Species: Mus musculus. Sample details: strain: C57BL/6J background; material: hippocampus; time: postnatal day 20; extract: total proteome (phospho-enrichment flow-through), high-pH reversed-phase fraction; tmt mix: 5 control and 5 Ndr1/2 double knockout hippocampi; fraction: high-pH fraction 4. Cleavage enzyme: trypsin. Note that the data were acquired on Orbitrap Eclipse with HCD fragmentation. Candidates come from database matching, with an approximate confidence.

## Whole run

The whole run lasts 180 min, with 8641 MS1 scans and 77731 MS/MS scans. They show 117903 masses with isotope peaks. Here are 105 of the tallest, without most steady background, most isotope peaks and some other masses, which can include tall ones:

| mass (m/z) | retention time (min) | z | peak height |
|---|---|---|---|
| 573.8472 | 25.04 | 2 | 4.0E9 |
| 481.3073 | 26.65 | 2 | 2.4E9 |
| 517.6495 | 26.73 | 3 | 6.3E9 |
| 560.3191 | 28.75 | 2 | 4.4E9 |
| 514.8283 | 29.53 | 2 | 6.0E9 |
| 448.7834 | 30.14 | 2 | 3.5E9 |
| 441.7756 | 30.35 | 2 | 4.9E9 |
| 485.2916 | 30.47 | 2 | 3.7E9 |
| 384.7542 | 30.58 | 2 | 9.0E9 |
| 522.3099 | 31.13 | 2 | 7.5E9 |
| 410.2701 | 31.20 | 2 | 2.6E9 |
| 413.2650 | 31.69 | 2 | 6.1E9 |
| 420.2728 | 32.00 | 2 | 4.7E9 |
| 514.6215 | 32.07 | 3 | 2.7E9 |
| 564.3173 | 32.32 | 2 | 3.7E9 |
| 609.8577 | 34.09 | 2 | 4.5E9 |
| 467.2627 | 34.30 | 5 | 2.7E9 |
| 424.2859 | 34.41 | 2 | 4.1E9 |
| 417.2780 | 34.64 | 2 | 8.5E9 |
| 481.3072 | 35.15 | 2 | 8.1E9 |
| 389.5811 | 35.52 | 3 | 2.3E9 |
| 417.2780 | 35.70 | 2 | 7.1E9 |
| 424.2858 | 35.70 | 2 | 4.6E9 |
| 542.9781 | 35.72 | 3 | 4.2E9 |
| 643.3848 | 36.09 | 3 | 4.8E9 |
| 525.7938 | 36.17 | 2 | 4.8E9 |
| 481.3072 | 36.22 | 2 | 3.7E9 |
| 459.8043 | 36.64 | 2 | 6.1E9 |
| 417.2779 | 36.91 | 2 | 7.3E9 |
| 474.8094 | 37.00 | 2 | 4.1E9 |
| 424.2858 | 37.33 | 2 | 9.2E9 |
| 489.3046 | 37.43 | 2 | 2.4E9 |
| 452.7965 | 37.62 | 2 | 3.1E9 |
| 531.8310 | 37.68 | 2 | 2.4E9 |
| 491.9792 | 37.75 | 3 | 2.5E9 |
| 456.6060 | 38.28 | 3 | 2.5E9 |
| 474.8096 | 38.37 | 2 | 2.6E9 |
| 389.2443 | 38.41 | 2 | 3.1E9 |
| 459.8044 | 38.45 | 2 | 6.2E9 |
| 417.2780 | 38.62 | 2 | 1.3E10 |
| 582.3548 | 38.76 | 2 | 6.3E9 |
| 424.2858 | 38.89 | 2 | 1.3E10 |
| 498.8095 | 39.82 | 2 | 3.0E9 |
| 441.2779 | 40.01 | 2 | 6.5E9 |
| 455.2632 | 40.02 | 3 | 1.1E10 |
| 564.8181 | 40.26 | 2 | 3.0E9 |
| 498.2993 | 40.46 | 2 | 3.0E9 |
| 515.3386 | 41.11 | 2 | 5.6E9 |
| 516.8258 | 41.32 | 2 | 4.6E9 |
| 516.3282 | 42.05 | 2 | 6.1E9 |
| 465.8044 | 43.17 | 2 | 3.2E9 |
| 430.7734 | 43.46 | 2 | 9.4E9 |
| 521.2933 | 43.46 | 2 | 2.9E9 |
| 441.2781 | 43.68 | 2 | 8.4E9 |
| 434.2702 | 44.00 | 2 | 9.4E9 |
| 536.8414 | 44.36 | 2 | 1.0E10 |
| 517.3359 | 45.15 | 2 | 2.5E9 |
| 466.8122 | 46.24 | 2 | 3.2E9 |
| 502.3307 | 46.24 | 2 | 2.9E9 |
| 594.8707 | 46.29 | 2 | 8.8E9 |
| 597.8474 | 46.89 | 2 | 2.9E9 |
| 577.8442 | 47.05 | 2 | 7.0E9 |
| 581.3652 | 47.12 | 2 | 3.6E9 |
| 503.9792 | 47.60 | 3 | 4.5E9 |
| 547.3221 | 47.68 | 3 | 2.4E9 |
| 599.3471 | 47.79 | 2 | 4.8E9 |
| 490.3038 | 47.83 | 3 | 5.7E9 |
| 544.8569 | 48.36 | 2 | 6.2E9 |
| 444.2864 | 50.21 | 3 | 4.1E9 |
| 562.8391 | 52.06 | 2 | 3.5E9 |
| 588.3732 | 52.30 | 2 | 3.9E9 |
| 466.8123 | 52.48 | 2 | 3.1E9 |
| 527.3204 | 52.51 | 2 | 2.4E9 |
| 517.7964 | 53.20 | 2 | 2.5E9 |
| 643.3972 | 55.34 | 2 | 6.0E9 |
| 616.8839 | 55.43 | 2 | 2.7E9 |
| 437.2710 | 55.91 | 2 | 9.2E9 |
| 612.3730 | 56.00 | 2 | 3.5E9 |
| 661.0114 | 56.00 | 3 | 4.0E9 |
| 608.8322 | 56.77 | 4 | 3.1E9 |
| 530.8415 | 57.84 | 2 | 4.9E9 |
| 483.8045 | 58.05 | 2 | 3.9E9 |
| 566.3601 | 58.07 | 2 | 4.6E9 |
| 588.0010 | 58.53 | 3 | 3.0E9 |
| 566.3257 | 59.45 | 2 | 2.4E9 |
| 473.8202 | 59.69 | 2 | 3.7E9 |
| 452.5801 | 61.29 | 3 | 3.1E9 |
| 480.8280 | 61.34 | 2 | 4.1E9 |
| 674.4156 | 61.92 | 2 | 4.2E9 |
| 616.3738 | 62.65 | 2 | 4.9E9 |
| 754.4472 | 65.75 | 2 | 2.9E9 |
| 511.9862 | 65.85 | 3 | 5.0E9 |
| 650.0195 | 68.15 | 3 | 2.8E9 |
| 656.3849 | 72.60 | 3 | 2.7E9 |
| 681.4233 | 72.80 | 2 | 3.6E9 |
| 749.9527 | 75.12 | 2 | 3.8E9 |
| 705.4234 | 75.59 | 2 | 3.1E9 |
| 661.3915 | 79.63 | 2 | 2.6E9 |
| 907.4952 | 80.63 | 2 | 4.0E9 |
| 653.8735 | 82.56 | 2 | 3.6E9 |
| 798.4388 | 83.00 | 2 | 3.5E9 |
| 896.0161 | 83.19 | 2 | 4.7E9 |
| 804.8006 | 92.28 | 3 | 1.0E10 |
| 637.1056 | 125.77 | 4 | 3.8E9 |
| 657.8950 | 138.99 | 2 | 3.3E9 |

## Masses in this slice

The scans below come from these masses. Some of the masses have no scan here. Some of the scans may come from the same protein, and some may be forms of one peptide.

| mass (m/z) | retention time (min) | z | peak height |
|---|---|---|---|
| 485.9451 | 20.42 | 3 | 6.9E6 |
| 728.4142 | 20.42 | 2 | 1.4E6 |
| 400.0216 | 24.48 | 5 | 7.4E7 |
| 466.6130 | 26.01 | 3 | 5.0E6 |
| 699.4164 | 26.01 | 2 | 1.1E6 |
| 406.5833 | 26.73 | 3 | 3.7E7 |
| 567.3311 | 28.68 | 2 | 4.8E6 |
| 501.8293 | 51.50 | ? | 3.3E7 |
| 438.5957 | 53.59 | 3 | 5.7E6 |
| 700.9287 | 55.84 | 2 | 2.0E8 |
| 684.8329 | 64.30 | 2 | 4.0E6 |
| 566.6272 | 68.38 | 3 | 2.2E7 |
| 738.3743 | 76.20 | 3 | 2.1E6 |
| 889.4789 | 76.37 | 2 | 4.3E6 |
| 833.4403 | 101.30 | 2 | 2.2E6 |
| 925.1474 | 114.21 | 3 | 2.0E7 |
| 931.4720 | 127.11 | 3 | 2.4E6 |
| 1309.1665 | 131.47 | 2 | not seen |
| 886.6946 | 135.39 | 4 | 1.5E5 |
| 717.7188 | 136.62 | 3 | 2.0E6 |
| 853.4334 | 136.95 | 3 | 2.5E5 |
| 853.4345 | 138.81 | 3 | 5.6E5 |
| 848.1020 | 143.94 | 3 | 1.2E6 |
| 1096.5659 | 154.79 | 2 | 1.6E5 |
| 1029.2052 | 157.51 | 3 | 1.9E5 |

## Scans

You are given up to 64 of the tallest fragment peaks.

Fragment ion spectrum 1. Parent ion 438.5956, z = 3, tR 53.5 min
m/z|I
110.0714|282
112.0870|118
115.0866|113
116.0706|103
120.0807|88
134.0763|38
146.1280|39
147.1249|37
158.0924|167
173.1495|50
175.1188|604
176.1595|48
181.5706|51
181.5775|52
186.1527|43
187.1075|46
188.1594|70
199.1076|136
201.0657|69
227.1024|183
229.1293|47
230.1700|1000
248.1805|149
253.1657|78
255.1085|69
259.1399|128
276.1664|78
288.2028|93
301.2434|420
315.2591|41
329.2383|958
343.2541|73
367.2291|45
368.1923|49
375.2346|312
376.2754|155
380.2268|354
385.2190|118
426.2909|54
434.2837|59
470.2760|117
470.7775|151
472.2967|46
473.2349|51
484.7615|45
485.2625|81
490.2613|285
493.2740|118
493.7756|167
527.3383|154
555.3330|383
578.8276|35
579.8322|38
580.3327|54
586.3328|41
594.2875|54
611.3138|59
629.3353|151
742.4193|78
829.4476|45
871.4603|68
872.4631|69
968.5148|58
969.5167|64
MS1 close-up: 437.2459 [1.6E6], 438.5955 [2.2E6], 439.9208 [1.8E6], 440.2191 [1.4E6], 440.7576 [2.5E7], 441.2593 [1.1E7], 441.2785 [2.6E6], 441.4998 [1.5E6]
Matches:
- (tmt)-VPEIRDVTR (99%)
Protein: RuvB-like 2 (Ruvbl2, Q9WTM5)
Peak identities: [(112.0870, "imm R-NH3"), (158.0924, "y1-NH3"), (175.1188, "y1"), (199.1076, "PE-CO internal"), (227.1024, "PE internal"), (230.1700, "intact tag"), (259.1399, "y2-NH3"), (276.1664, "y2"), (301.2434, "a1"), (329.2383, "b1"), (375.2346, "y3"), (380.2268, "y6^2+"), (385.2190, "IRD internal"), (426.2909, "b2"), (470.2760, "b6^2+"), (473.2349, "y4-NH3"), (484.7615, "y8-NH3^2+"), (490.2613, "y4"), (493.2740, "y8^2+"), (527.3383, "a3"), (555.3330, "b3"), (611.3138, "PEIRD internal"), (629.3353, "y5-NH3"), (742.4193, "y6-NH3"), (871.4603, "y7-NH3"), (872.4631, "y7-NH3 iso1"), (968.5148, "y8-NH3"), (969.5167, "y8-NH3 iso1")]

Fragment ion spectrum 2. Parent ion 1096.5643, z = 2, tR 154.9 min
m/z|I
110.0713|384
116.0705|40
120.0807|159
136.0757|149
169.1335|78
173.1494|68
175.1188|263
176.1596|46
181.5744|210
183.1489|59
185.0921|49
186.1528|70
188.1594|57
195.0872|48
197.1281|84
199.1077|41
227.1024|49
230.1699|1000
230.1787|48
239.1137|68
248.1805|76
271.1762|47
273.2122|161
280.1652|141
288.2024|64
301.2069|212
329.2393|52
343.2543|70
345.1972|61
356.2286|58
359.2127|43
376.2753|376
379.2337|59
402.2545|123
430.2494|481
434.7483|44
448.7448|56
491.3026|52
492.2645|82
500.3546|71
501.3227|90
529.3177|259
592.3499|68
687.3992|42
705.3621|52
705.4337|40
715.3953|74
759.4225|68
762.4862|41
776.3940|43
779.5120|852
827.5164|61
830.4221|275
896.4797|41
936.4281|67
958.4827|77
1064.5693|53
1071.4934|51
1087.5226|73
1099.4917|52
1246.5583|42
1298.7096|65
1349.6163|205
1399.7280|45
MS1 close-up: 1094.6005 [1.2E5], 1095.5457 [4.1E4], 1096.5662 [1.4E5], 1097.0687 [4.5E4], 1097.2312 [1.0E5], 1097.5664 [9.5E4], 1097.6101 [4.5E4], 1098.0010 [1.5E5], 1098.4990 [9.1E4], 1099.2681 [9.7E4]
Matches:
- (tmt)-AEVWDQEFDPVM(ox)VILR (99%)
Protein: E3 ubiquitin-protein ligase UBR3 (Ubr3, Q5U430)
Peak identities: [(120.0807, "imm F"), (175.1188, "y1"), (230.1699, "intact tag"), (271.1762, "y2-NH3"), (273.2122, "a1"), (288.2024, "y2"), (301.2069, "b1"), (402.2545, "a2"), (430.2494, "b2"), (500.3546, "y4"), (501.3227, "a3"), (529.3177, "b3"), (687.3992, "a4"), (715.3953, "b4"), (779.5120, "y7-CH4SO"), (830.4221, "b5"), (958.4827, "b6"), (1064.5693, "p-CH4SO^2+"), (1087.5226, "b7"), (1298.7096, "y11-CH4SO"), (1349.6163, "b9")]

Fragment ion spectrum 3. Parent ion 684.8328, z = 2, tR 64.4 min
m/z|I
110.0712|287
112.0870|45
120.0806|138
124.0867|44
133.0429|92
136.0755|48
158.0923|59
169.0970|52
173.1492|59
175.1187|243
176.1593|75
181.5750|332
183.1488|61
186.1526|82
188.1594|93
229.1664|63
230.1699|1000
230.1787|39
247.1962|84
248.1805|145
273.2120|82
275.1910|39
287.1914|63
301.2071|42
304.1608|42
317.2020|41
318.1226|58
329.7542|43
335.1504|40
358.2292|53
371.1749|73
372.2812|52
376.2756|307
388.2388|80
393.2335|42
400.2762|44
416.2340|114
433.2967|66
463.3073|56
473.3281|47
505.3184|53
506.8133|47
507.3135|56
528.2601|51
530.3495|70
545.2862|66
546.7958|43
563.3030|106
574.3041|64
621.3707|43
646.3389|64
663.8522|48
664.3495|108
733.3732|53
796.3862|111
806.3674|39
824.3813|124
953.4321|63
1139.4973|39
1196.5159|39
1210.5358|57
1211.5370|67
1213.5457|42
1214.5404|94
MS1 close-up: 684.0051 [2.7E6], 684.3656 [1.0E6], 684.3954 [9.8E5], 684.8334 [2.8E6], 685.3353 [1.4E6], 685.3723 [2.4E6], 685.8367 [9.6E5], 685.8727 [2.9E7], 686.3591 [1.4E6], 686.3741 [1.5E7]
Matches:
- (tmt)-GEFTC(cam)PLC(cam)R (99%)
Protein: E3 ubiquitin-protein ligase UBR3 (Ubr3, Q5U430)
Peak identities: [(112.0870, "imm R-NH3"), (120.0806, "imm F"), (133.0429, "imm C(cam)"), (158.0923, "y1-NH3"), (175.1187, "y1"), (230.1699, "intact tag"), (287.1914, "b1"), (318.1226, "y2-NH3"), (335.1504, "y2"), (371.1749, "C(cam)PL internal"), (388.2388, "a2"), (416.2340, "b2"), (528.2601, "y4-NH3"), (545.2862, "y4"), (563.3030, "b3"), (646.3389, "b4-H2O"), (664.3495, "b4"), (796.3862, "a5"), (806.3674, "y6"), (824.3813, "b5"), (953.4321, "y7")]

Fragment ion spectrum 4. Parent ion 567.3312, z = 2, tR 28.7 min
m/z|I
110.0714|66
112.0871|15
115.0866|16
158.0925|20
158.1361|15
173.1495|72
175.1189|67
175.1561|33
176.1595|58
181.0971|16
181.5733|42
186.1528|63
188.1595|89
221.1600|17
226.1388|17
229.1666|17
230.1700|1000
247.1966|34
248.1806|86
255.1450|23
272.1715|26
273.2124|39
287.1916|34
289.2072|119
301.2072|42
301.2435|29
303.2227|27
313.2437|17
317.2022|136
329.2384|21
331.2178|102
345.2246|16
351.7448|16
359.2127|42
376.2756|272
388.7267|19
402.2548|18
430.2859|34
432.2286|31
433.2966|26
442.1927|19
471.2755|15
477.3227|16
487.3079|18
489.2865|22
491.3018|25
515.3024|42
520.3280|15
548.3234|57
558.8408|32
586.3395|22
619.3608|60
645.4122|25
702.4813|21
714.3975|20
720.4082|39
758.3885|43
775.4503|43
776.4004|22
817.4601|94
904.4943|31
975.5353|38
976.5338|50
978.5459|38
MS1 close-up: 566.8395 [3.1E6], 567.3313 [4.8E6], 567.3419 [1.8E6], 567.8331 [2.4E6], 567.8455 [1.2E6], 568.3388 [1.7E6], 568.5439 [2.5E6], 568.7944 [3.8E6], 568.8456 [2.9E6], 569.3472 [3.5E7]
Matches:
- (tmt)-SPTAGDK(tmt) (99%)
Protein: Sodium/potassium/calcium exchanger 2 (Slc24a2, Q8BUN9)
Peak identities: [(230.1700, "intact tag"), (289.2072, "a1"), (317.2022, "b1"), (376.2756, "y1"), (442.1927, "PTAGD internal"), (487.3079, "a3"), (491.3018, "y2"), (515.3024, "b3"), (548.3234, "y3"), (586.3395, "b4"), (619.3608, "y4"), (720.4082, "y5"), (758.3885, "b6"), (817.4601, "y6")]

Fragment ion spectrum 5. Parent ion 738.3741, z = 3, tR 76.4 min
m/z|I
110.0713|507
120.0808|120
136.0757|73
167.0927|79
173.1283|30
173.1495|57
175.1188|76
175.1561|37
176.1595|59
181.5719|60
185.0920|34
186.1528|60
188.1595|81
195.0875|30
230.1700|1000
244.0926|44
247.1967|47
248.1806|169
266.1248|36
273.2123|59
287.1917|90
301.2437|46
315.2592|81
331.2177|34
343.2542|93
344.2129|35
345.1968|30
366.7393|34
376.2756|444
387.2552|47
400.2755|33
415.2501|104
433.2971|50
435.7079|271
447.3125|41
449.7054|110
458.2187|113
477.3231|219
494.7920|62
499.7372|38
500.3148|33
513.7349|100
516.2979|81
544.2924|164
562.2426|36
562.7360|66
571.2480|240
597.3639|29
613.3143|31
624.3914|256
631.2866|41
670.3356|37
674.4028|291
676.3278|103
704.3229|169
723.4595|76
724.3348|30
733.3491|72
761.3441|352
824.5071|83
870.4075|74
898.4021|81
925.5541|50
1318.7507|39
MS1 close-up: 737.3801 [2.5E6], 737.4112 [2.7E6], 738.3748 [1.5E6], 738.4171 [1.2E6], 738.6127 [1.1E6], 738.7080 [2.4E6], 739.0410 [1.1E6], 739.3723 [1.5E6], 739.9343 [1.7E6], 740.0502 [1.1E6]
Matches:
- (tmt)-GQEC(cam)GHQDFTTVFTK(tmt) (99%)
Protein: Acid-sensing ion channel 2 (Asic2, Q925H0)
Peak identities: [(110.0713, "imm H"), (120.0808, "imm F"), (167.0927, "GH-CO internal"), (195.0875, "GH internal"), (230.1700, "intact tag"), (244.0926, "QD internal"), (266.1248, "HQ internal"), (287.1917, "b1"), (376.2756, "y1"), (387.2552, "a2"), (415.2501, "b2"), (449.7054, "b6^2+"), (477.3231, "y2"), (513.7349, "b7^2+"), (516.2979, "a3"), (544.2924, "b3"), (562.2426, "b8-H2O^2+"), (562.7360, "b8-NH3^2+"), (571.2480, "b8^2+"), (624.3914, "y3"), (676.3278, "a4"), (704.3229, "b4"), (723.4595, "y4"), (733.3491, "a5"), (761.3441, "b5"), (824.5071, "y5"), (870.4075, "a6"), (898.4021, "b6"), (925.5541, "y6")]

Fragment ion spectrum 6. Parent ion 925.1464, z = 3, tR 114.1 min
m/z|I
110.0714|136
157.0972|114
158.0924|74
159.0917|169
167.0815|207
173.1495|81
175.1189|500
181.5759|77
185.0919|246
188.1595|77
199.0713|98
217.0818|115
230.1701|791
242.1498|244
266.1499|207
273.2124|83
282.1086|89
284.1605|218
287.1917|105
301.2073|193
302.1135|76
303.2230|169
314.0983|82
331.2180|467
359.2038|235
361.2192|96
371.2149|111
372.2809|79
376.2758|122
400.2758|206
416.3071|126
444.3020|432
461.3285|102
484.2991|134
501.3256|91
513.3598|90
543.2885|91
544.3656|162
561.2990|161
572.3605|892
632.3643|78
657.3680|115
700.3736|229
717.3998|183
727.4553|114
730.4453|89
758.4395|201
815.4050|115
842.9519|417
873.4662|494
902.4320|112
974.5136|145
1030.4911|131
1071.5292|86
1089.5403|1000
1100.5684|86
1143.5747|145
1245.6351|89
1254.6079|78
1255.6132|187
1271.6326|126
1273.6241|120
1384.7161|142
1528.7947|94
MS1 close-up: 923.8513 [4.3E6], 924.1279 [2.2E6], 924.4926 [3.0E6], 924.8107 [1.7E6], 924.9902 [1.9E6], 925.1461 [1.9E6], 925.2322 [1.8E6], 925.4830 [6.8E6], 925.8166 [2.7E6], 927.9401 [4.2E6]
Matches:
- (tmt)-TLQWDTDPSVLQLQSDSELGRR (99%)
Protein: Cytoplasmic dynein 1 intermediate chain 1 (Dync1i1, O88485)
Peak identities: [(157.0972, "PS-CO internal"), (158.0924, "y1-NH3"), (159.0917, "imm W"), (167.0815, "PS-H2O internal"), (175.1189, "y1"), (185.0919, "PS internal"), (199.0713, "DT-H2O internal"), (217.0818, "DT internal"), (230.1701, "intact tag"), (242.1498, "LQ internal"), (266.1499, "PSV-H2O internal"), (284.1605, "PSV internal"), (302.1135, "WD internal"), (303.2230, "a1"), (331.2180, "b1"), (359.2038, "y6^2+"), (371.2149, "y3-NH3"), (416.3071, "a2"), (444.3020, "b2"), (484.2991, "y4-NH3"), (501.3256, "y4"), (544.3656, "a3"), (572.3605, "b3"), (700.3736, "y6-NH3"), (717.3998, "y6"), (730.4453, "a4"), (758.4395, "b4"), (815.4050, "y7-NH3"), (842.9519, "y15^2+"), (873.4662, "b5"), (902.4320, "y8-NH3"), (974.5136, "b6"), (1030.4911, "y9-NH3"), (1071.5292, "b7-H2O"), (1089.5403, "b7"), (1143.5747, "y10-NH3"), (1245.6351, "a9"), (1255.6132, "b9-H2O"), (1271.6326, "y11-NH3"), (1273.6241, "b9"), (1384.7161, "y12-NH3")]

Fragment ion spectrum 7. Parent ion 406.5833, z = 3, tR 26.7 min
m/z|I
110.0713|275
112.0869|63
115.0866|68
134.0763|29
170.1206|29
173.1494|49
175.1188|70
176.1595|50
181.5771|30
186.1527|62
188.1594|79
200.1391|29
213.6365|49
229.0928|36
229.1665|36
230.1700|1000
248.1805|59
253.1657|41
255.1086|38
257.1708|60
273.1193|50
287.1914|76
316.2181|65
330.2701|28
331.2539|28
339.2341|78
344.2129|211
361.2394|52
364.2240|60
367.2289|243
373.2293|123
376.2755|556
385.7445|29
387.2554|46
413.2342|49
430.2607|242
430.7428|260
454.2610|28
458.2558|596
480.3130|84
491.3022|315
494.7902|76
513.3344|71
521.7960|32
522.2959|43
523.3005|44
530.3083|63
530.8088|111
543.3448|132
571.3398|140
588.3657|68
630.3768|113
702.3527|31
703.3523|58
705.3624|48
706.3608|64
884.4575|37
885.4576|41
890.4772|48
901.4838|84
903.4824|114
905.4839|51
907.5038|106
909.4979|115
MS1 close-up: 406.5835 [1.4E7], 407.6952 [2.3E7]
Matches:
- (tmt)-GGNLRDK(tmt) (99%)
Protein: Leucine-rich repeat-containing protein 59 (Lrrc59, Q922Q8)
Peak identities: [(112.0869, "imm R-NH3"), (230.1700, "intact tag"), (287.1914, "b1"), (316.2181, "a2"), (344.2129, "b2"), (364.2240, "b5^2+"), (376.2755, "y1"), (430.2607, "a3"), (458.2558, "b3"), (491.3022, "y2"), (543.3448, "a4"), (571.3398, "b4"), (630.3768, "y3-NH3")]

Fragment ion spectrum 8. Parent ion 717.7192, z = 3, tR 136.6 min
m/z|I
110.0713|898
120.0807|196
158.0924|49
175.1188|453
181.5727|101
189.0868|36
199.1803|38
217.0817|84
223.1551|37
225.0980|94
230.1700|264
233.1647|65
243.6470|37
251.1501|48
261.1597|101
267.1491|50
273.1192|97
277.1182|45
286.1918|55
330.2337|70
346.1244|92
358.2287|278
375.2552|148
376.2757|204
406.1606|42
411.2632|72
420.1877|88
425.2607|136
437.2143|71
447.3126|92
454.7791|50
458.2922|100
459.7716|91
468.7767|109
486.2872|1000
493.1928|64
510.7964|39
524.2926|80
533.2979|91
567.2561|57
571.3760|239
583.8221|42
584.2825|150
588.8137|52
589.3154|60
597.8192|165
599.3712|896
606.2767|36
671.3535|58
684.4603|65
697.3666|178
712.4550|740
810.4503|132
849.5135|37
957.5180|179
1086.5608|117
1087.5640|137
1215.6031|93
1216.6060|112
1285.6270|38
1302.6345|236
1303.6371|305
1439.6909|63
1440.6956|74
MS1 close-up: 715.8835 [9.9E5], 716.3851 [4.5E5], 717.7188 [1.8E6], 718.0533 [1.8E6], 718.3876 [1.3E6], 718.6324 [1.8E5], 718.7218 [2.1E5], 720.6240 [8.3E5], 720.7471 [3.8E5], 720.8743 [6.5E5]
Matches:
- (tmt)-QQILHSEEFLIFFDR (99%)
Protein: Cytoplasmic dynein 1 intermediate chain 1 (Dync1i1, O88485)
Peak identities: [(110.0713, "imm H"), (120.0807, "imm F"), (158.0924, "y1-NH3"), (175.1188, "y1"), (189.0868, "SE-CO internal"), (217.0817, "SE internal"), (223.1551, "LH-CO internal"), (225.0980, "HS internal"), (230.1700, "intact tag"), (233.1647, "FL-CO internal"), (251.1501, "LH internal"), (261.1597, "FL internal"), (273.1192, "y2-NH3"), (277.1182, "EF internal"), (330.2337, "a1"), (346.1244, "SEE internal"), (358.2287, "b1"), (406.1606, "EEF internal"), (420.1877, "y3-NH3"), (425.2607, "b5^2+"), (437.2143, "y3"), (458.2922, "a2"), (459.7716, "b6-H2O^2+"), (468.7767, "b6^2+"), (486.2872, "b2"), (493.1928, "SEEF internal"), (524.2926, "b7-H2O^2+"), (533.2979, "b7^2+"), (567.2561, "y4-NH3"), (571.3760, "a3"), (584.2825, "y4"), (588.8137, "b8-H2O^2+"), (589.3154, "b8-H2O^2+ iso1"), (597.8192, "b8^2+"), (599.3712, "b3"), (671.3535, "b9^2+"), (684.4603, "a4"), (697.3666, "y5"), (712.4550, "b4"), (810.4503, "y6"), (849.5135, "b5"), (957.5180, "y7"), (1086.5608, "y8"), (1087.5640, "y8 iso1"), (1215.6031, "y9"), (1216.6060, "y9 iso1"), (1302.6345, "y10"), (1303.6371, "y10 iso1"), (1439.6909, "y11"), (1440.6956, "y11 iso1")]

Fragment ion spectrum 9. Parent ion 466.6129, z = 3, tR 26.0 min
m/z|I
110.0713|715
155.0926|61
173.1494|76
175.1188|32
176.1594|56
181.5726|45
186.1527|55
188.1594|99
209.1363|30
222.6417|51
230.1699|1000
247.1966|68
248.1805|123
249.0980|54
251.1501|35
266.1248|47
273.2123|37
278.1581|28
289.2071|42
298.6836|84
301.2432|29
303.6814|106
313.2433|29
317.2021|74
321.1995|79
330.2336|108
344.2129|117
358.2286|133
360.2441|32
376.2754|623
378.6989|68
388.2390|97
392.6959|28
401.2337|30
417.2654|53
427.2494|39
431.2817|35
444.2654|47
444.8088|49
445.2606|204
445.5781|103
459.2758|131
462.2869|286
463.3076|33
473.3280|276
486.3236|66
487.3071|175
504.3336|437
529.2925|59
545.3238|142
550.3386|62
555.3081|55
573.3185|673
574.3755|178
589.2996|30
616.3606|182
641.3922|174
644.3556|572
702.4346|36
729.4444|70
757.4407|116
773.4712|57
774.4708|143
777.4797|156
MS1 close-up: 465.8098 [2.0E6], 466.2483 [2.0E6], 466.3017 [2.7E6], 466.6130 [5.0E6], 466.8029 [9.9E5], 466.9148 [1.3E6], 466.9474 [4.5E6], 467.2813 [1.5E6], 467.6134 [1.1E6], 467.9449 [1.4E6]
Matches:
- (tmt)-NTQAIHQK(tmt) (99%)
Protein: Elongation factor-like GTPase 1 (Efl1, Q8C0D5)
Peak identities: [(110.0713, "imm H"), (230.1699, "intact tag"), (251.1501, "IH internal"), (266.1248, "HQ internal"), (321.1995, "y3^2+"), (344.2129, "b1"), (376.2754, "y1"), (417.2654, "a2"), (427.2494, "b2-H2O"), (445.2606, "b2"), (486.3236, "y2-H2O"), (487.3071, "y2-NH3"), (504.3336, "y2"), (545.3238, "a3"), (555.3081, "b3-H2O"), (573.3185, "b3"), (616.3606, "a4"), (641.3922, "y3"), (644.3556, "b4"), (729.4444, "a5"), (757.4407, "b5")]

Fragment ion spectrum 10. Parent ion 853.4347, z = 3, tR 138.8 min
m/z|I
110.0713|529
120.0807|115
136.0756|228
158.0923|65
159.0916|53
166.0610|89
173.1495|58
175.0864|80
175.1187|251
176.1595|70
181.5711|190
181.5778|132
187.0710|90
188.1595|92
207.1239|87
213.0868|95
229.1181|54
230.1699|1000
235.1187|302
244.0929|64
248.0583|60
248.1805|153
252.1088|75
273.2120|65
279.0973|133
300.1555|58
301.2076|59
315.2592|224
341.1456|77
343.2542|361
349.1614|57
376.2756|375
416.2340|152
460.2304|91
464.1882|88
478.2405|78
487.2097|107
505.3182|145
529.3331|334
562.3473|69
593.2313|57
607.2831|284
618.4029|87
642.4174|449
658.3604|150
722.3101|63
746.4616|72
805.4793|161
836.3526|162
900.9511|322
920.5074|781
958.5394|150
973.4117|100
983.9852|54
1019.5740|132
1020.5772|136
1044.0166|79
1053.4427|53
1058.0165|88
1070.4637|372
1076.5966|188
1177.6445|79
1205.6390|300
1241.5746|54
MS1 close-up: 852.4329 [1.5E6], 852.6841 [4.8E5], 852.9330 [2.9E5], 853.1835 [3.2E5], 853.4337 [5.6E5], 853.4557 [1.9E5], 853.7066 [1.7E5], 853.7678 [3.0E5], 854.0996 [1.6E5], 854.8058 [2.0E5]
Matches:
- (tmt)-IWIYDVGELAVPHNDEW(ox)TR (75%)
Protein: Cytoplasmic dynein 1 intermediate chain 1 (Dync1i1, O88485), if the peptide is right
Peak identities: [(110.0713, "imm H"), (136.0756, "imm Y"), (158.0923, "y1-NH3"), (159.0916, "imm W"), (175.1187, "y1"), (187.0710, "GE internal"), (207.1239, "PH-CO internal"), (230.1699, "intact tag"), (235.1187, "PH internal"), (252.1088, "HN internal"), (279.0973, "YD internal"), (300.1555, "GEL internal"), (315.2592, "a1"), (343.2542, "b1"), (349.1614, "PHN internal"), (460.2304, "y3-H2O"), (464.1882, "PHND internal"), (478.2405, "y3"), (487.2097, "y7^2+"), (529.3331, "b2"), (593.2313, "PHNDE internal"), (607.2831, "y4"), (642.4174, "b3"), (722.3101, "y5"), (805.4793, "b4"), (836.3526, "y6"), (920.5074, "b5"), (973.4117, "y7"), (1019.5740, "b6"), (1020.5772, "b6 iso1"), (1053.4427, "y8-NH3"), (1070.4637, "y8"), (1076.5966, "b7"), (1177.6445, "a8"), (1205.6390, "b8")]

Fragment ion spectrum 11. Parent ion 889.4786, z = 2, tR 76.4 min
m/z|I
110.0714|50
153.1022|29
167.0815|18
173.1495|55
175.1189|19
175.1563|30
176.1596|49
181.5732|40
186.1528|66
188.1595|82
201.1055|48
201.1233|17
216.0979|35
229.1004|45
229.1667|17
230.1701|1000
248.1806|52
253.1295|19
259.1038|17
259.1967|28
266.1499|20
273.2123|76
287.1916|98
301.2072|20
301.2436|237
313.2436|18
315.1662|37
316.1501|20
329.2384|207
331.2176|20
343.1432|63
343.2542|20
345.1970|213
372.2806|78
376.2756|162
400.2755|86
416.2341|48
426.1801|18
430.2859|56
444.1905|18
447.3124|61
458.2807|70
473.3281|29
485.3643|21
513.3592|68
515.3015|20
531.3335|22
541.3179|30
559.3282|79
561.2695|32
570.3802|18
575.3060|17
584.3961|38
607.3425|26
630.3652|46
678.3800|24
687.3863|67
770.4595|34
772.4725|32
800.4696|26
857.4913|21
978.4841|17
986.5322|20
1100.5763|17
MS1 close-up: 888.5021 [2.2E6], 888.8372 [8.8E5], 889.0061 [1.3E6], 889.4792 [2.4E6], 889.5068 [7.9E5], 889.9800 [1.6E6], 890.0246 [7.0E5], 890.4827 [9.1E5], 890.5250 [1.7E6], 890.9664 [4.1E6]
Matches:
- (tmt)-DLTAGLGENAC(cam)AK(tmt) (99%)
Protein: E3 ubiquitin-protein ligase UBR3 (Ubr3, Q5U430)
Peak identities: [(230.1701, "intact tag"), (345.1970, "b1"), (376.2756, "y1"), (430.2859, "a2"), (447.3124, "y2"), (458.2807, "b2"), (531.3335, "a3"), (541.3179, "b3-H2O"), (559.3282, "b3"), (607.3425, "y3"), (630.3652, "b4"), (678.3800, "y4"), (687.3863, "b5"), (772.4725, "a6"), (800.4696, "b6"), (857.4913, "b7"), (978.4841, "y7"), (986.5322, "b8"), (1100.5763, "b9")]

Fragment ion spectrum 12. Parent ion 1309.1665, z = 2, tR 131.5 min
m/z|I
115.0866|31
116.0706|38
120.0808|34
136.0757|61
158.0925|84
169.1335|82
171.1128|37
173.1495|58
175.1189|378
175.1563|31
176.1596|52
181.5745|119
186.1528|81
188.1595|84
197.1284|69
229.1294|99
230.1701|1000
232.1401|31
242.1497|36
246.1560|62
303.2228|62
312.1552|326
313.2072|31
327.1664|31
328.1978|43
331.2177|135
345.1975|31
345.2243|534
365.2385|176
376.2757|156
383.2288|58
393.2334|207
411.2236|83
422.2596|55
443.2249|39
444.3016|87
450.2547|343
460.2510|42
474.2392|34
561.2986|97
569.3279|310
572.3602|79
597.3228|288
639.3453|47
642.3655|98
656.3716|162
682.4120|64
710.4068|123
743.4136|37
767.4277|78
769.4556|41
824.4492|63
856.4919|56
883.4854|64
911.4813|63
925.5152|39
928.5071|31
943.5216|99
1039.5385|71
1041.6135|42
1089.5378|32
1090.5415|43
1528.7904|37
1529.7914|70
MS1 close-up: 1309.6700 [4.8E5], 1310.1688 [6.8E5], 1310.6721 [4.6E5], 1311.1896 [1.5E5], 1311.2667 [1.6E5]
Relative to scan 6, this peptide measures about 156.10 Da lighter. Shared peaks include scan 6's b1, b2, b3, b7 and y1. Shifted by that mass: that scan's y4 to 345.2243 (y3 here), y6 to 561.2986 (y5 here).
Matches:
- (tmt)-TLQWDTDPSVLQLQSDSELGR (90%)
Protein: Cytoplasmic dynein 1 intermediate chain 1 (Dync1i1, O88485)
Peak identities: [(158.0925, "y1-NH3"), (175.1189, "y1"), (230.1701, "intact tag"), (232.1401, "y2"), (303.2228, "a1"), (328.1978, "y3-NH3"), (331.2177, "b1"), (345.2243, "y3"), (444.3016, "b2"), (561.2986, "y5"), (572.3602, "b3"), (1089.5378, "b7"), (1090.5415, "b7 iso1"), (1528.7904, "y14")]
Probable co-eluting peptide: (tmt)-YGFLGGSQYSGSLESSIPVDVAR (2+), giving y2 246.1560, b2 450.2547, y4 460.2510, b3 597.3228, y6 656.3716, b4 710.4068, b5 767.4277, y7 769.4556, b6 824.4492, y8 856.4919, b7 911.4813, y9 943.5216, b8 1039.5385

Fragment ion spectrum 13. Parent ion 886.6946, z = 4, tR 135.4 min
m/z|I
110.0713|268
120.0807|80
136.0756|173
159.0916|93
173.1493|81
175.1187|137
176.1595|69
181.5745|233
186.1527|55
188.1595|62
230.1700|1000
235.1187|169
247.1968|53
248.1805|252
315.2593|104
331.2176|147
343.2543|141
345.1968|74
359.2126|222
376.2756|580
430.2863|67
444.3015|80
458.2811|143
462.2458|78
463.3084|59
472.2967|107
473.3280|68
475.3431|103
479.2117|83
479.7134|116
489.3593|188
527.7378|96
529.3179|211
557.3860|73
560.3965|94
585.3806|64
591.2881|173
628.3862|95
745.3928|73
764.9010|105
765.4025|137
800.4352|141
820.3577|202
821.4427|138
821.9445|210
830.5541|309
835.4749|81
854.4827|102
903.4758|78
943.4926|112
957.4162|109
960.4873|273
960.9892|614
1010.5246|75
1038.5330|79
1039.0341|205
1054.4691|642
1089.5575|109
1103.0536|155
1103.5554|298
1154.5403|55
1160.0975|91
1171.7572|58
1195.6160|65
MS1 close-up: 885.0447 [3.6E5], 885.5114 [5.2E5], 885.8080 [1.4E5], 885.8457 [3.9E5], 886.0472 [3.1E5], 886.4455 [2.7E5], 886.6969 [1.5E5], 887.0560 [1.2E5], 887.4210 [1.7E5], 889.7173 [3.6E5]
Matches:
- (tmt)-EVAVGDSEGRIWIYDVGELAVPHNDEWTR as its M+2 isotope (99%)
Protein: Cytoplasmic dynein 1 intermediate chain 1 (Dync1i1, O88485)
Peak identities: [(110.0713, "imm H"), (136.0756, "imm Y"), (159.0916, "imm W"), (175.1187, "y1"), (230.1700, "intact tag"), (331.2176, "a1"), (359.2126, "b1"), (430.2863, "a2"), (458.2811, "b2"), (462.2458, "y3"), (479.2117, "y7^2+"), (479.7134, "y7^2+ iso1"), (527.7378, "y8^2+"), (529.3179, "b3"), (591.2881, "y4"), (628.3862, "b4"), (764.9010, "b12^2+"), (765.4025, "b12^2+ iso1"), (800.4352, "b6"), (820.3577, "y6"), (821.4427, "b13^2+"), (821.9445, "b13^2+ iso1"), (957.4162, "y7"), (960.4873, "b15^2+"), (960.9892, "b15^2+ iso1"), (1038.5330, "b17^2+"), (1039.0341, "b17^2+ iso1"), (1054.4691, "y8"), (1103.0536, "b18^2+"), (1103.5554, "b18^2+ iso1")]

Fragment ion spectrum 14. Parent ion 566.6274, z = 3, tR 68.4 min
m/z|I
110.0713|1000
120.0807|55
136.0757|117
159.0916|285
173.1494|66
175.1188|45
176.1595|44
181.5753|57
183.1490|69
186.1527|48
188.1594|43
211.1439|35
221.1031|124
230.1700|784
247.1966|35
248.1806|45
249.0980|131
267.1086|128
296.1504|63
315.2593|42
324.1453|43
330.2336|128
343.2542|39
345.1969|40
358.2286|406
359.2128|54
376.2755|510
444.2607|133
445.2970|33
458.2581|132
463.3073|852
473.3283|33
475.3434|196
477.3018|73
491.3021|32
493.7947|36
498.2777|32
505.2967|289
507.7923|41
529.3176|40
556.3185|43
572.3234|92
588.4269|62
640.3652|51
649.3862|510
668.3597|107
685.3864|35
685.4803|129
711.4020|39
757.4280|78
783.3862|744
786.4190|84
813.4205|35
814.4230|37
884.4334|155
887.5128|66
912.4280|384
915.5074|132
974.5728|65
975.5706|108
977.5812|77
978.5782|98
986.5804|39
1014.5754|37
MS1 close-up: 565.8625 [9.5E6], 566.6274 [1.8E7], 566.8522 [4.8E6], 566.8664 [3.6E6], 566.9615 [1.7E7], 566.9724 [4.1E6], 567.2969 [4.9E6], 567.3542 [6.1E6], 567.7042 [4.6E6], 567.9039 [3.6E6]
Matches:
- (tmt)-QFYDEHWSK(tmt) (99%)
Protein: Cytoplasmic dynein 1 intermediate chain 1 (Dync1i1, O88485)
Peak identities: [(110.0713, "imm H"), (120.0807, "imm F"), (136.0757, "imm Y"), (159.0916, "imm W"), (230.1700, "intact tag"), (249.0980, "EH-H2O internal"), (267.1086, "EH internal"), (296.1504, "HW-CO internal"), (324.1453, "HW internal"), (330.2336, "a1"), (358.2286, "b1"), (376.2755, "y1"), (445.2970, "y2-H2O"), (463.3073, "y2"), (477.3018, "a2"), (505.2967, "b2"), (640.3652, "a3"), (649.3862, "y3"), (668.3597, "b3"), (783.3862, "b4"), (884.4334, "a5"), (912.4280, "b5")]
Probable co-eluting peptide: (tmt)-LRAESEVPIVK(tmt) (3+), giving y2 475.3434, y3 588.4269, y4 685.4803, b6 915.5074, b7 1014.5754

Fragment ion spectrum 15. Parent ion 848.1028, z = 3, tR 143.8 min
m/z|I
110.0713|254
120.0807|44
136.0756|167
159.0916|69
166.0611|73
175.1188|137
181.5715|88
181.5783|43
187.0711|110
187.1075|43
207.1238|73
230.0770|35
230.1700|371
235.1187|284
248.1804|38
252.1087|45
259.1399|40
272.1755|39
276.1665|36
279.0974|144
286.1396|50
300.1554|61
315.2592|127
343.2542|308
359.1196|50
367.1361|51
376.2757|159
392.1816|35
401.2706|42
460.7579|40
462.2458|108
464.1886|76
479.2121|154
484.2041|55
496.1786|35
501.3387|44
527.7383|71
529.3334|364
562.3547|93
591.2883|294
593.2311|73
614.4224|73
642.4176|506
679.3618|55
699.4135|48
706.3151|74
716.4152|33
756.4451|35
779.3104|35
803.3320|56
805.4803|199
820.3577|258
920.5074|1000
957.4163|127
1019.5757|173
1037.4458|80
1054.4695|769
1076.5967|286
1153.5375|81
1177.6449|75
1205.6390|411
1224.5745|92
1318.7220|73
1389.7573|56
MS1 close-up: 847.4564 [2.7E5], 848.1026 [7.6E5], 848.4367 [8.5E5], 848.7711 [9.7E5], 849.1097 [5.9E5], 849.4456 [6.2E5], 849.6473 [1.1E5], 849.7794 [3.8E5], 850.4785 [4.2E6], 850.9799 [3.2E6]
Matches:
- (tmt)-IWIYDVGELAVPHNDEWTR (99%)
Protein: Cytoplasmic dynein 1 intermediate chain 1 (Dync1i1, O88485)
Peak identities: [(110.0713, "imm H"), (136.0756, "imm Y"), (159.0916, "imm W"), (175.1188, "y1"), (187.0711, "GE internal"), (207.1238, "PH-CO internal"), (230.0770, "ND internal"), (230.1700, "intact tag"), (235.1187, "PH internal"), (252.1087, "HN internal"), (259.1399, "y2-NH3"), (276.1665, "y2"), (279.0974, "YD internal"), (286.1396, "VGE internal"), (300.1554, "GEL internal"), (315.2592, "a1"), (343.2542, "b1"), (359.1196, "NDE internal"), (367.1361, "HND internal"), (392.1816, "IYD internal"), (462.2458, "y3"), (464.1886, "PHND internal"), (479.2121, "y7^2+"), (496.1786, "HNDE internal"), (501.3387, "a2"), (527.7383, "y8^2+"), (529.3334, "b2"), (591.2883, "y4"), (593.2311, "PHNDE internal"), (614.4224, "a3"), (642.4176, "b3"), (706.3151, "y5"), (779.3104, "PHNDEW internal"), (803.3320, "y6-NH3"), (805.4803, "b4"), (820.3577, "y6"), (920.5074, "b5"), (957.4163, "y7"), (1019.5757, "b6"), (1037.4458, "y8-NH3"), (1054.4695, "y8"), (1076.5967, "b7"), (1153.5375, "y9"), (1177.6449, "a8"), (1205.6390, "b8"), (1224.5745, "y10"), (1318.7220, "b9"), (1389.7573, "b10")]

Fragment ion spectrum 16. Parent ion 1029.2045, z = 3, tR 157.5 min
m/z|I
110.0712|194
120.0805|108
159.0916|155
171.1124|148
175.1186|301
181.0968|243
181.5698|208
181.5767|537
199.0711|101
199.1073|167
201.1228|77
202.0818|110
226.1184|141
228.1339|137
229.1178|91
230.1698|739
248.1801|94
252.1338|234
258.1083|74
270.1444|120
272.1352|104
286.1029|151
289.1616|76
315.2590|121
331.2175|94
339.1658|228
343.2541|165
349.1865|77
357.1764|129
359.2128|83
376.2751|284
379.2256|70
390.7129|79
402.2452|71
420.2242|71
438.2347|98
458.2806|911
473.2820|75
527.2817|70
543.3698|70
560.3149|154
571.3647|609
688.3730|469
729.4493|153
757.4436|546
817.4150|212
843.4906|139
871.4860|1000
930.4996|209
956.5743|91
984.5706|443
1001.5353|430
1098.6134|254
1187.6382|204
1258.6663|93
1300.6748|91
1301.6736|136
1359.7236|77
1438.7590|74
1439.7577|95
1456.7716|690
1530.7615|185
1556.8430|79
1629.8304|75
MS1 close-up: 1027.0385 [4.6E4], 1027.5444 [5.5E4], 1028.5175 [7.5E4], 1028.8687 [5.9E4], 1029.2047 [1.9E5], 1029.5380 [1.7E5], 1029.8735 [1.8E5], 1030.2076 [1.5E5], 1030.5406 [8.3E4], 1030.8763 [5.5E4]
Matches:
- (tmt)-LDLWNLNSDTEVPTASVAIEGASALNR (99%)
Protein: Cytoplasmic dynein 1 intermediate chain 1 (Dync1i1, O88485)
Peak identities: [(159.0916, "imm W"), (171.1124, "VA internal"), (175.1186, "y1"), (181.0968, "PT-H2O internal"), (199.1073, "PT internal"), (201.1228, "DL-CO internal"), (202.0818, "NS internal"), (228.1339, "NL internal"), (229.1178, "DL internal"), (230.1698, "intact tag"), (252.1338, "PTA-H2O internal"), (258.1083, "EGA internal"), (270.1444, "PTA internal"), (272.1352, "y2-NH3"), (289.1616, "y2"), (315.2590, "a1"), (343.2541, "b1"), (357.1764, "PTAS internal"), (402.2452, "y3"), (458.2806, "b2"), (473.2820, "y4"), (527.2817, "PTASVA internal"), (543.3698, "a3"), (560.3149, "y5"), (571.3647, "b3"), (688.3730, "y7"), (729.4493, "a4"), (757.4436, "b4"), (817.4150, "y8"), (843.4906, "a5"), (871.4860, "b5"), (930.4996, "y9"), (956.5743, "a6"), (984.5706, "b6"), (1001.5353, "y10"), (1098.6134, "b7"), (1187.6382, "y12"), (1258.6663, "y13"), (1300.6748, "b9"), (1301.6736, "b9 iso1"), (1359.7236, "y14"), (1438.7590, "y15-H2O"), (1439.7577, "y15-NH3"), (1456.7716, "y15"), (1530.7615, "b11"), (1629.8304, "b12")]

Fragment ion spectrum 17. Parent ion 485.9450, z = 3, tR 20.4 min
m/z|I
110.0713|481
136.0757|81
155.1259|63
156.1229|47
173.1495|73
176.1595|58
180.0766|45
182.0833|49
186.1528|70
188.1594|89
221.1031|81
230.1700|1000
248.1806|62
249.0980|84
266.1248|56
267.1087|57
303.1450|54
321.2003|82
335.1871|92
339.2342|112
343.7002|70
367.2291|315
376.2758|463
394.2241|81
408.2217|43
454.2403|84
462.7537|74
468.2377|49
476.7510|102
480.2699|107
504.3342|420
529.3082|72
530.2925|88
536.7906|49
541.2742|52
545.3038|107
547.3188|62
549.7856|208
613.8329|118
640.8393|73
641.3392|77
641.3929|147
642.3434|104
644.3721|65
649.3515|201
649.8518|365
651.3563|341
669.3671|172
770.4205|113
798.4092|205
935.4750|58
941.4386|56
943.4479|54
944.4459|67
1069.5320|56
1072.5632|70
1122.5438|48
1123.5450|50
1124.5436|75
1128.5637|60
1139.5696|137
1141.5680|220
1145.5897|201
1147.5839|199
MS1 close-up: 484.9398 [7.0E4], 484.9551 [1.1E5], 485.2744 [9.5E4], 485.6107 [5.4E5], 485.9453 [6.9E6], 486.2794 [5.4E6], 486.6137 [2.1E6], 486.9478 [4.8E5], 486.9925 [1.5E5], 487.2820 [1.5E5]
Matches:
- (tmt)-HYREHQK(tmt) (99%)
Protein: Isocitrate dehydrogenase [NADP], mitochondrial (Idh2, P54071)
Peak identities: [(110.0713, "imm H"), (136.0757, "imm Y"), (230.1700, "intact tag"), (249.0980, "EH-H2O internal"), (266.1248, "HQ internal"), (267.1087, "EH internal"), (321.2003, "y3^2+"), (335.1871, "b3-NH3^2+"), (339.2342, "a1"), (343.7002, "b3^2+"), (367.2291, "b1"), (376.2758, "y1"), (408.2217, "b4^2+"), (468.2377, "b5-NH3^2+"), (476.7510, "b5^2+"), (480.2699, "p-NH3^3+"), (504.3342, "y2"), (530.2925, "b2"), (536.7906, "y6-NH3^2+"), (545.3038, "y6^2+"), (641.3929, "y3"), (669.3671, "b3-NH3"), (798.4092, "b4-NH3"), (935.4750, "b5-NH3")]

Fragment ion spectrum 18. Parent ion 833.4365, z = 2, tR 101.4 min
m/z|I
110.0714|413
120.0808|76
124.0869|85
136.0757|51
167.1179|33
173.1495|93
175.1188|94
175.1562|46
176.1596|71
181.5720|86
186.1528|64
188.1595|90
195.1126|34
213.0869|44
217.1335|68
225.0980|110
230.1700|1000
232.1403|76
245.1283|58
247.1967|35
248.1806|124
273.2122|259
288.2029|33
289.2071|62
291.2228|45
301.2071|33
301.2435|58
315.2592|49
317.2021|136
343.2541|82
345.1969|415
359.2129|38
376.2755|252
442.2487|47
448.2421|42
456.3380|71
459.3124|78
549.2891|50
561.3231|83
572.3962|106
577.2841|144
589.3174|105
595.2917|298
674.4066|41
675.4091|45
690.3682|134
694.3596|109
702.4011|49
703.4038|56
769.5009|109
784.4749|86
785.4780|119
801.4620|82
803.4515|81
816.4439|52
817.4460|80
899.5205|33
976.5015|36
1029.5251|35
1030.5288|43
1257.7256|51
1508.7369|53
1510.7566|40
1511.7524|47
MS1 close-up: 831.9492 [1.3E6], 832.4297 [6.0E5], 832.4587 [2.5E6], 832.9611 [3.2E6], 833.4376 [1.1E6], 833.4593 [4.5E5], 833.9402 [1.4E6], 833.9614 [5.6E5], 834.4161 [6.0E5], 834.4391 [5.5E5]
Matches:
- (tmt)-SMELLTSSLNEGR (90%)
Protein: Elongation factor-like GTPase 1 (Efl1, Q8C0D5)
Peak identities: [(175.1188, "y1"), (230.1700, "intact tag"), (232.1403, "y2"), (289.2071, "a1"), (317.2021, "b1"), (448.2421, "b2"), (549.2891, "a3"), (577.2841, "b3"), (690.3682, "b4"), (803.4515, "b5"), (976.5015, "y9")]

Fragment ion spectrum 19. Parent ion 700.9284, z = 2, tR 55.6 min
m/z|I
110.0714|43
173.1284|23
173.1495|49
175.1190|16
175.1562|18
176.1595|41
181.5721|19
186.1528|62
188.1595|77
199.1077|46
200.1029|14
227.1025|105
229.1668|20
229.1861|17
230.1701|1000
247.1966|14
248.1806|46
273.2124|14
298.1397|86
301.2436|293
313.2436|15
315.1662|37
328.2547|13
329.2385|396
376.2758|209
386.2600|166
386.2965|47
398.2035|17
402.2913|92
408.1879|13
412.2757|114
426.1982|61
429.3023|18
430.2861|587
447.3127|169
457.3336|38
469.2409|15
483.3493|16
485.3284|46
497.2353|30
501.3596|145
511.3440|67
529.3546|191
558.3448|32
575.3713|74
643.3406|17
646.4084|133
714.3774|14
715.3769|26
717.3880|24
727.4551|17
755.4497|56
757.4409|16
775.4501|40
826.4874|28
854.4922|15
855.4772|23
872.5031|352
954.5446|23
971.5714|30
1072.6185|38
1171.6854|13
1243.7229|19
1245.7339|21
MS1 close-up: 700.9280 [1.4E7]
Matches:
- (tmt)-VTVPEAQAK(tmt) (99%)
Protein: Sodium/potassium/calcium exchanger 2 (Slc24a2, Q8BUN9)
Peak identities: [(199.1077, "PE-CO internal"), (200.1029, "AQ internal"), (227.1025, "PE internal"), (230.1701, "intact tag"), (298.1397, "PEA internal"), (301.2436, "a1"), (329.2385, "b1"), (376.2758, "y1"), (402.2913, "a2"), (412.2757, "b2-H2O"), (426.1982, "PEAQ internal"), (429.3023, "y2-H2O"), (430.2861, "b2"), (447.3127, "y2"), (497.2353, "PEAQA internal"), (501.3596, "a3"), (511.3440, "b3-H2O"), (529.3546, "b3"), (558.3448, "y3-NH3"), (575.3713, "y3"), (646.4084, "y4"), (727.4551, "a5"), (755.4497, "b5"), (757.4409, "y5-H2O"), (775.4501, "y5"), (826.4874, "b6"), (854.4922, "y6-H2O"), (855.4772, "y6-NH3"), (872.5031, "y6"), (954.5446, "b7"), (971.5714, "y7"), (1072.6185, "y8")]

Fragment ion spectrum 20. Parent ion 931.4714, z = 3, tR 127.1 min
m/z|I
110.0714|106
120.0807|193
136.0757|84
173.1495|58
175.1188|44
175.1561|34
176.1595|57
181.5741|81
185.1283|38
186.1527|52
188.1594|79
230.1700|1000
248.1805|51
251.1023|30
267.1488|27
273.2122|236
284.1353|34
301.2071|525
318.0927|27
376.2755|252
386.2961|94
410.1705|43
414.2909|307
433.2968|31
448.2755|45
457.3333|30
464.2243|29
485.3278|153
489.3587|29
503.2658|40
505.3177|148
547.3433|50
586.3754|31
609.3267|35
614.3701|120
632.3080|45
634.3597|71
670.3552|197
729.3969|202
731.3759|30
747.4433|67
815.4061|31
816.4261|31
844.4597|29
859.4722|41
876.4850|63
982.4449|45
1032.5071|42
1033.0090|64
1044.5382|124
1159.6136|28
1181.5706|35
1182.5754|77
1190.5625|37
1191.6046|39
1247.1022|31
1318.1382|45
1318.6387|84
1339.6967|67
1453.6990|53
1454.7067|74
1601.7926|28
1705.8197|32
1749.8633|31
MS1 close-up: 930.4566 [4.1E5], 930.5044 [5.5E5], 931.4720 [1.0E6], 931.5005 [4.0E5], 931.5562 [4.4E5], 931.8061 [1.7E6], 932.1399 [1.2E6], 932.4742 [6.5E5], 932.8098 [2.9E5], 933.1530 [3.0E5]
Matches:
- (tmt)-ALAEDSDIFFDYSGRELEEK(tmt) (99%)
Protein: Cytoplasmic dynein 1 intermediate chain 1 (Dync1i1, O88485)
Peak identities: [(120.0807, "imm F"), (136.0757, "imm Y"), (185.1283, "LA internal"), (230.1700, "intact tag"), (251.1023, "YS internal"), (273.2122, "a1"), (301.2071, "b1"), (318.0927, "DSD internal"), (376.2755, "y1"), (386.2961, "a2"), (410.1705, "FFD internal"), (414.2909, "b2"), (457.3333, "a3"), (464.2243, "YSGR internal"), (485.3278, "b3"), (505.3177, "y2"), (586.3754, "a4"), (614.3701, "b4"), (634.3597, "y3"), (670.3552, "y9^2+"), (729.3969, "b5"), (747.4433, "y4"), (816.4261, "b6"), (876.4850, "y5"), (1032.5071, "y15^2+"), (1033.0090, "y15^2+ iso1"), (1044.5382, "b8"), (1159.6136, "y8-NH3"), (1191.6046, "b9"), (1339.6967, "y9"), (1453.6990, "b11"), (1454.7067, "b11 iso1"), (1601.7926, "y11")]

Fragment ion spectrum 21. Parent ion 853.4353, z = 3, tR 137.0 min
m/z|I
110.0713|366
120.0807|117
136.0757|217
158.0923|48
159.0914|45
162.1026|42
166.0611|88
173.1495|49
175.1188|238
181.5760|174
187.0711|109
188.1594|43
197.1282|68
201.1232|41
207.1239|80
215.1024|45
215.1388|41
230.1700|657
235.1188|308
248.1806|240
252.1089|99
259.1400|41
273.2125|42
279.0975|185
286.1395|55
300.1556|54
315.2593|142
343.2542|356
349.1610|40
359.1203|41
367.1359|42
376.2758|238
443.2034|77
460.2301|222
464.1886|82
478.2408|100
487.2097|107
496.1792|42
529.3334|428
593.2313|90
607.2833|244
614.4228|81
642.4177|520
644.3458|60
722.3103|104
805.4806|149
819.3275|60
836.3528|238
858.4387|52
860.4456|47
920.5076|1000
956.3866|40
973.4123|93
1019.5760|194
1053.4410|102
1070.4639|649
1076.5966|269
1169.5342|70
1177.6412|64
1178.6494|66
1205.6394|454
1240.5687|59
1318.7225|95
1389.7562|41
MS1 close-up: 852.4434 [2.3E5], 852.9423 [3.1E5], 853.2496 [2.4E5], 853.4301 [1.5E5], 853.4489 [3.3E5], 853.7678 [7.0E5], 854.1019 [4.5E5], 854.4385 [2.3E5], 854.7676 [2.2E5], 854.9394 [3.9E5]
Against scan 15, this peptide measures about 16.00 Da heavier. Recurring here: scan 15's b4, b5, b6, b7, b8, b9, b10 and y1. Moved by the same mass: scan 15's y3 to 478.2408, y4 to 607.2833, y5 to 722.3103, y6 to 836.3528, y7 to 973.4123.
Matches:
- (tmt)-IWIYDVGELAVPHNDEW(ox)TR (75%)
Protein: Cytoplasmic dynein 1 intermediate chain 1 (Dync1i1, O88485), if the peptide is right
Peak identities: [(110.0713, "imm H"), (136.0757, "imm Y"), (158.0923, "y1-NH3"), (159.0914, "imm W"), (175.1188, "y1"), (187.0711, "GE internal"), (197.1282, "VP internal"), (207.1239, "PH-CO internal"), (215.1024, "DV internal"), (230.1700, "intact tag"), (235.1188, "PH internal"), (252.1089, "HN internal"), (259.1400, "y2-NH3"), (279.0975, "YD internal"), (286.1395, "VGE internal"), (300.1556, "GEL internal"), (315.2593, "a1"), (343.2542, "b1"), (349.1610, "PHN internal"), (359.1203, "NDE internal"), (367.1359, "HND internal"), (460.2301, "y3-H2O"), (464.1886, "PHND internal"), (478.2408, "y3"), (487.2097, "y7^2+"), (496.1792, "HNDE internal"), (529.3334, "b2"), (593.2313, "PHNDE internal"), (607.2833, "y4"), (614.4228, "a3"), (642.4177, "b3"), (722.3103, "y5"), (805.4806, "b4"), (819.3275, "y6-NH3"), (836.3528, "y6"), (920.5076, "b5"), (956.3866, "y7-NH3"), (973.4123, "y7"), (1019.5760, "b6"), (1053.4410, "y8-NH3"), (1070.4639, "y8"), (1076.5966, "b7"), (1169.5342, "y9"), (1177.6412, "a8"), (1178.6494, "a8 iso1"), (1205.6394, "b8"), (1240.5687, "y10"), (1318.7225, "b9"), (1389.7562, "b10")]

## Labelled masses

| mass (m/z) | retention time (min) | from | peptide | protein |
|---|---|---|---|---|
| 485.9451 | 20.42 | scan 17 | (tmt)-HYREHQK(tmt) | Idh2 |
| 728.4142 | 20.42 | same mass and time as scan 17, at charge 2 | (tmt)-HYREHQK(tmt) | Idh2 |
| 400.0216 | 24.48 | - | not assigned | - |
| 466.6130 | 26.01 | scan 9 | (tmt)-NTQAIHQK(tmt) | Efl1 |
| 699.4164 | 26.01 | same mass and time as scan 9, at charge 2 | (tmt)-NTQAIHQK(tmt) | Efl1 |
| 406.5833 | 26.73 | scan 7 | (tmt)-GGNLRDK(tmt) | Lrrc59 |
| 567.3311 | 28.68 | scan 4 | (tmt)-SPTAGDK(tmt) | Slc24a2 |
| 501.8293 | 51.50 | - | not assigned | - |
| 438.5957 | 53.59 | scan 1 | (tmt)-VPEIRDVTR | Ruvbl2 |
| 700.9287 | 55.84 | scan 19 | (tmt)-VTVPEAQAK(tmt) | Slc24a2 |
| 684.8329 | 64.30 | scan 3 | (tmt)-GEFTC(cam)PLC(cam)R | Ubr3 |
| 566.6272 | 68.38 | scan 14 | (tmt)-QFYDEHWSK(tmt) | Dync1i1 |
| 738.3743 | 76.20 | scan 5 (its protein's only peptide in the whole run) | (tmt)-GQEC(cam)GHQDFTTVFTK(tmt) | Asic2 (rests on one peptide) |
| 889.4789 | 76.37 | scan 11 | (tmt)-DLTAGLGENAC(cam)AK(tmt) | Ubr3 |
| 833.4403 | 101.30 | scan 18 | (tmt)-SMELLTSSLNEGR | Efl1 |
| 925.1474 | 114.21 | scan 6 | (tmt)-TLQWDTDPSVLQLQSDSELGRR | Dync1i1 |
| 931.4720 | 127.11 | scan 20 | (tmt)-ALAEDSDIFFDYSGRELEEK(tmt) | Dync1i1 |
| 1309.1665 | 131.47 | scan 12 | (tmt)-TLQWDTDPSVLQLQSDSELGR | Dync1i1 |
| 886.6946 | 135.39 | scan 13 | (tmt)-EVAVGDSEGRIWIYDVGELAVPHNDEWTR as its M+2 isotope | Dync1i1 |
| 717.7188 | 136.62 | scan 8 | (tmt)-QQILHSEEFLIFFDR | Dync1i1 |
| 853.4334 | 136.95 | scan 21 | (tmt)-IWIYDVGELAVPHNDEW(ox)TR (uncertain) | Dync1i1, if the peptide is right |
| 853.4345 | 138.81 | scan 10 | (tmt)-IWIYDVGELAVPHNDEW(ox)TR (uncertain) | Dync1i1, if the peptide is right |
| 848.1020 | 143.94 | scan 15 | (tmt)-IWIYDVGELAVPHNDEWTR | Dync1i1 |
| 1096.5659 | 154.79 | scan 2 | (tmt)-AEVWDQEFDPVM(ox)VILR | Ubr3 |
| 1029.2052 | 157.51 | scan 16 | (tmt)-LDLWNLNSDTEVPTASVAIEGASALNR | Dync1i1 |

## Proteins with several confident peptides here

- Scans 2, 3 and 11: 3 peptides of E3 ubiquitin-protein ligase UBR3 (Ubr3, Q5U430). These scans cover residues 278-290, 856-871 and 1356-1364 of its 1889 residues.
- Scans 4 and 19: 2 peptides of Sodium/potassium/calcium exchanger 2 (Slc24a2, Q8BUN9). These scans cover residues 303-318 of its 666 residues.
- Scans 6, 8, 12, 13, 14, 15, 16 and 20: 8 peptides of Cytoplasmic dynein 1 intermediate chain 1 (Dync1i1, O88485). These scans cover residues 106-127, 205-219, 227-246, 261-269, 540-566 and 575-603 of its 628 residues. Scans 10 and 21 may belong here too.
- Scans 9 and 18: 2 peptides of Elongation factor-like GTPase 1 (Efl1, Q8C0D5). These scans cover residues 775-795 of its 1127 residues.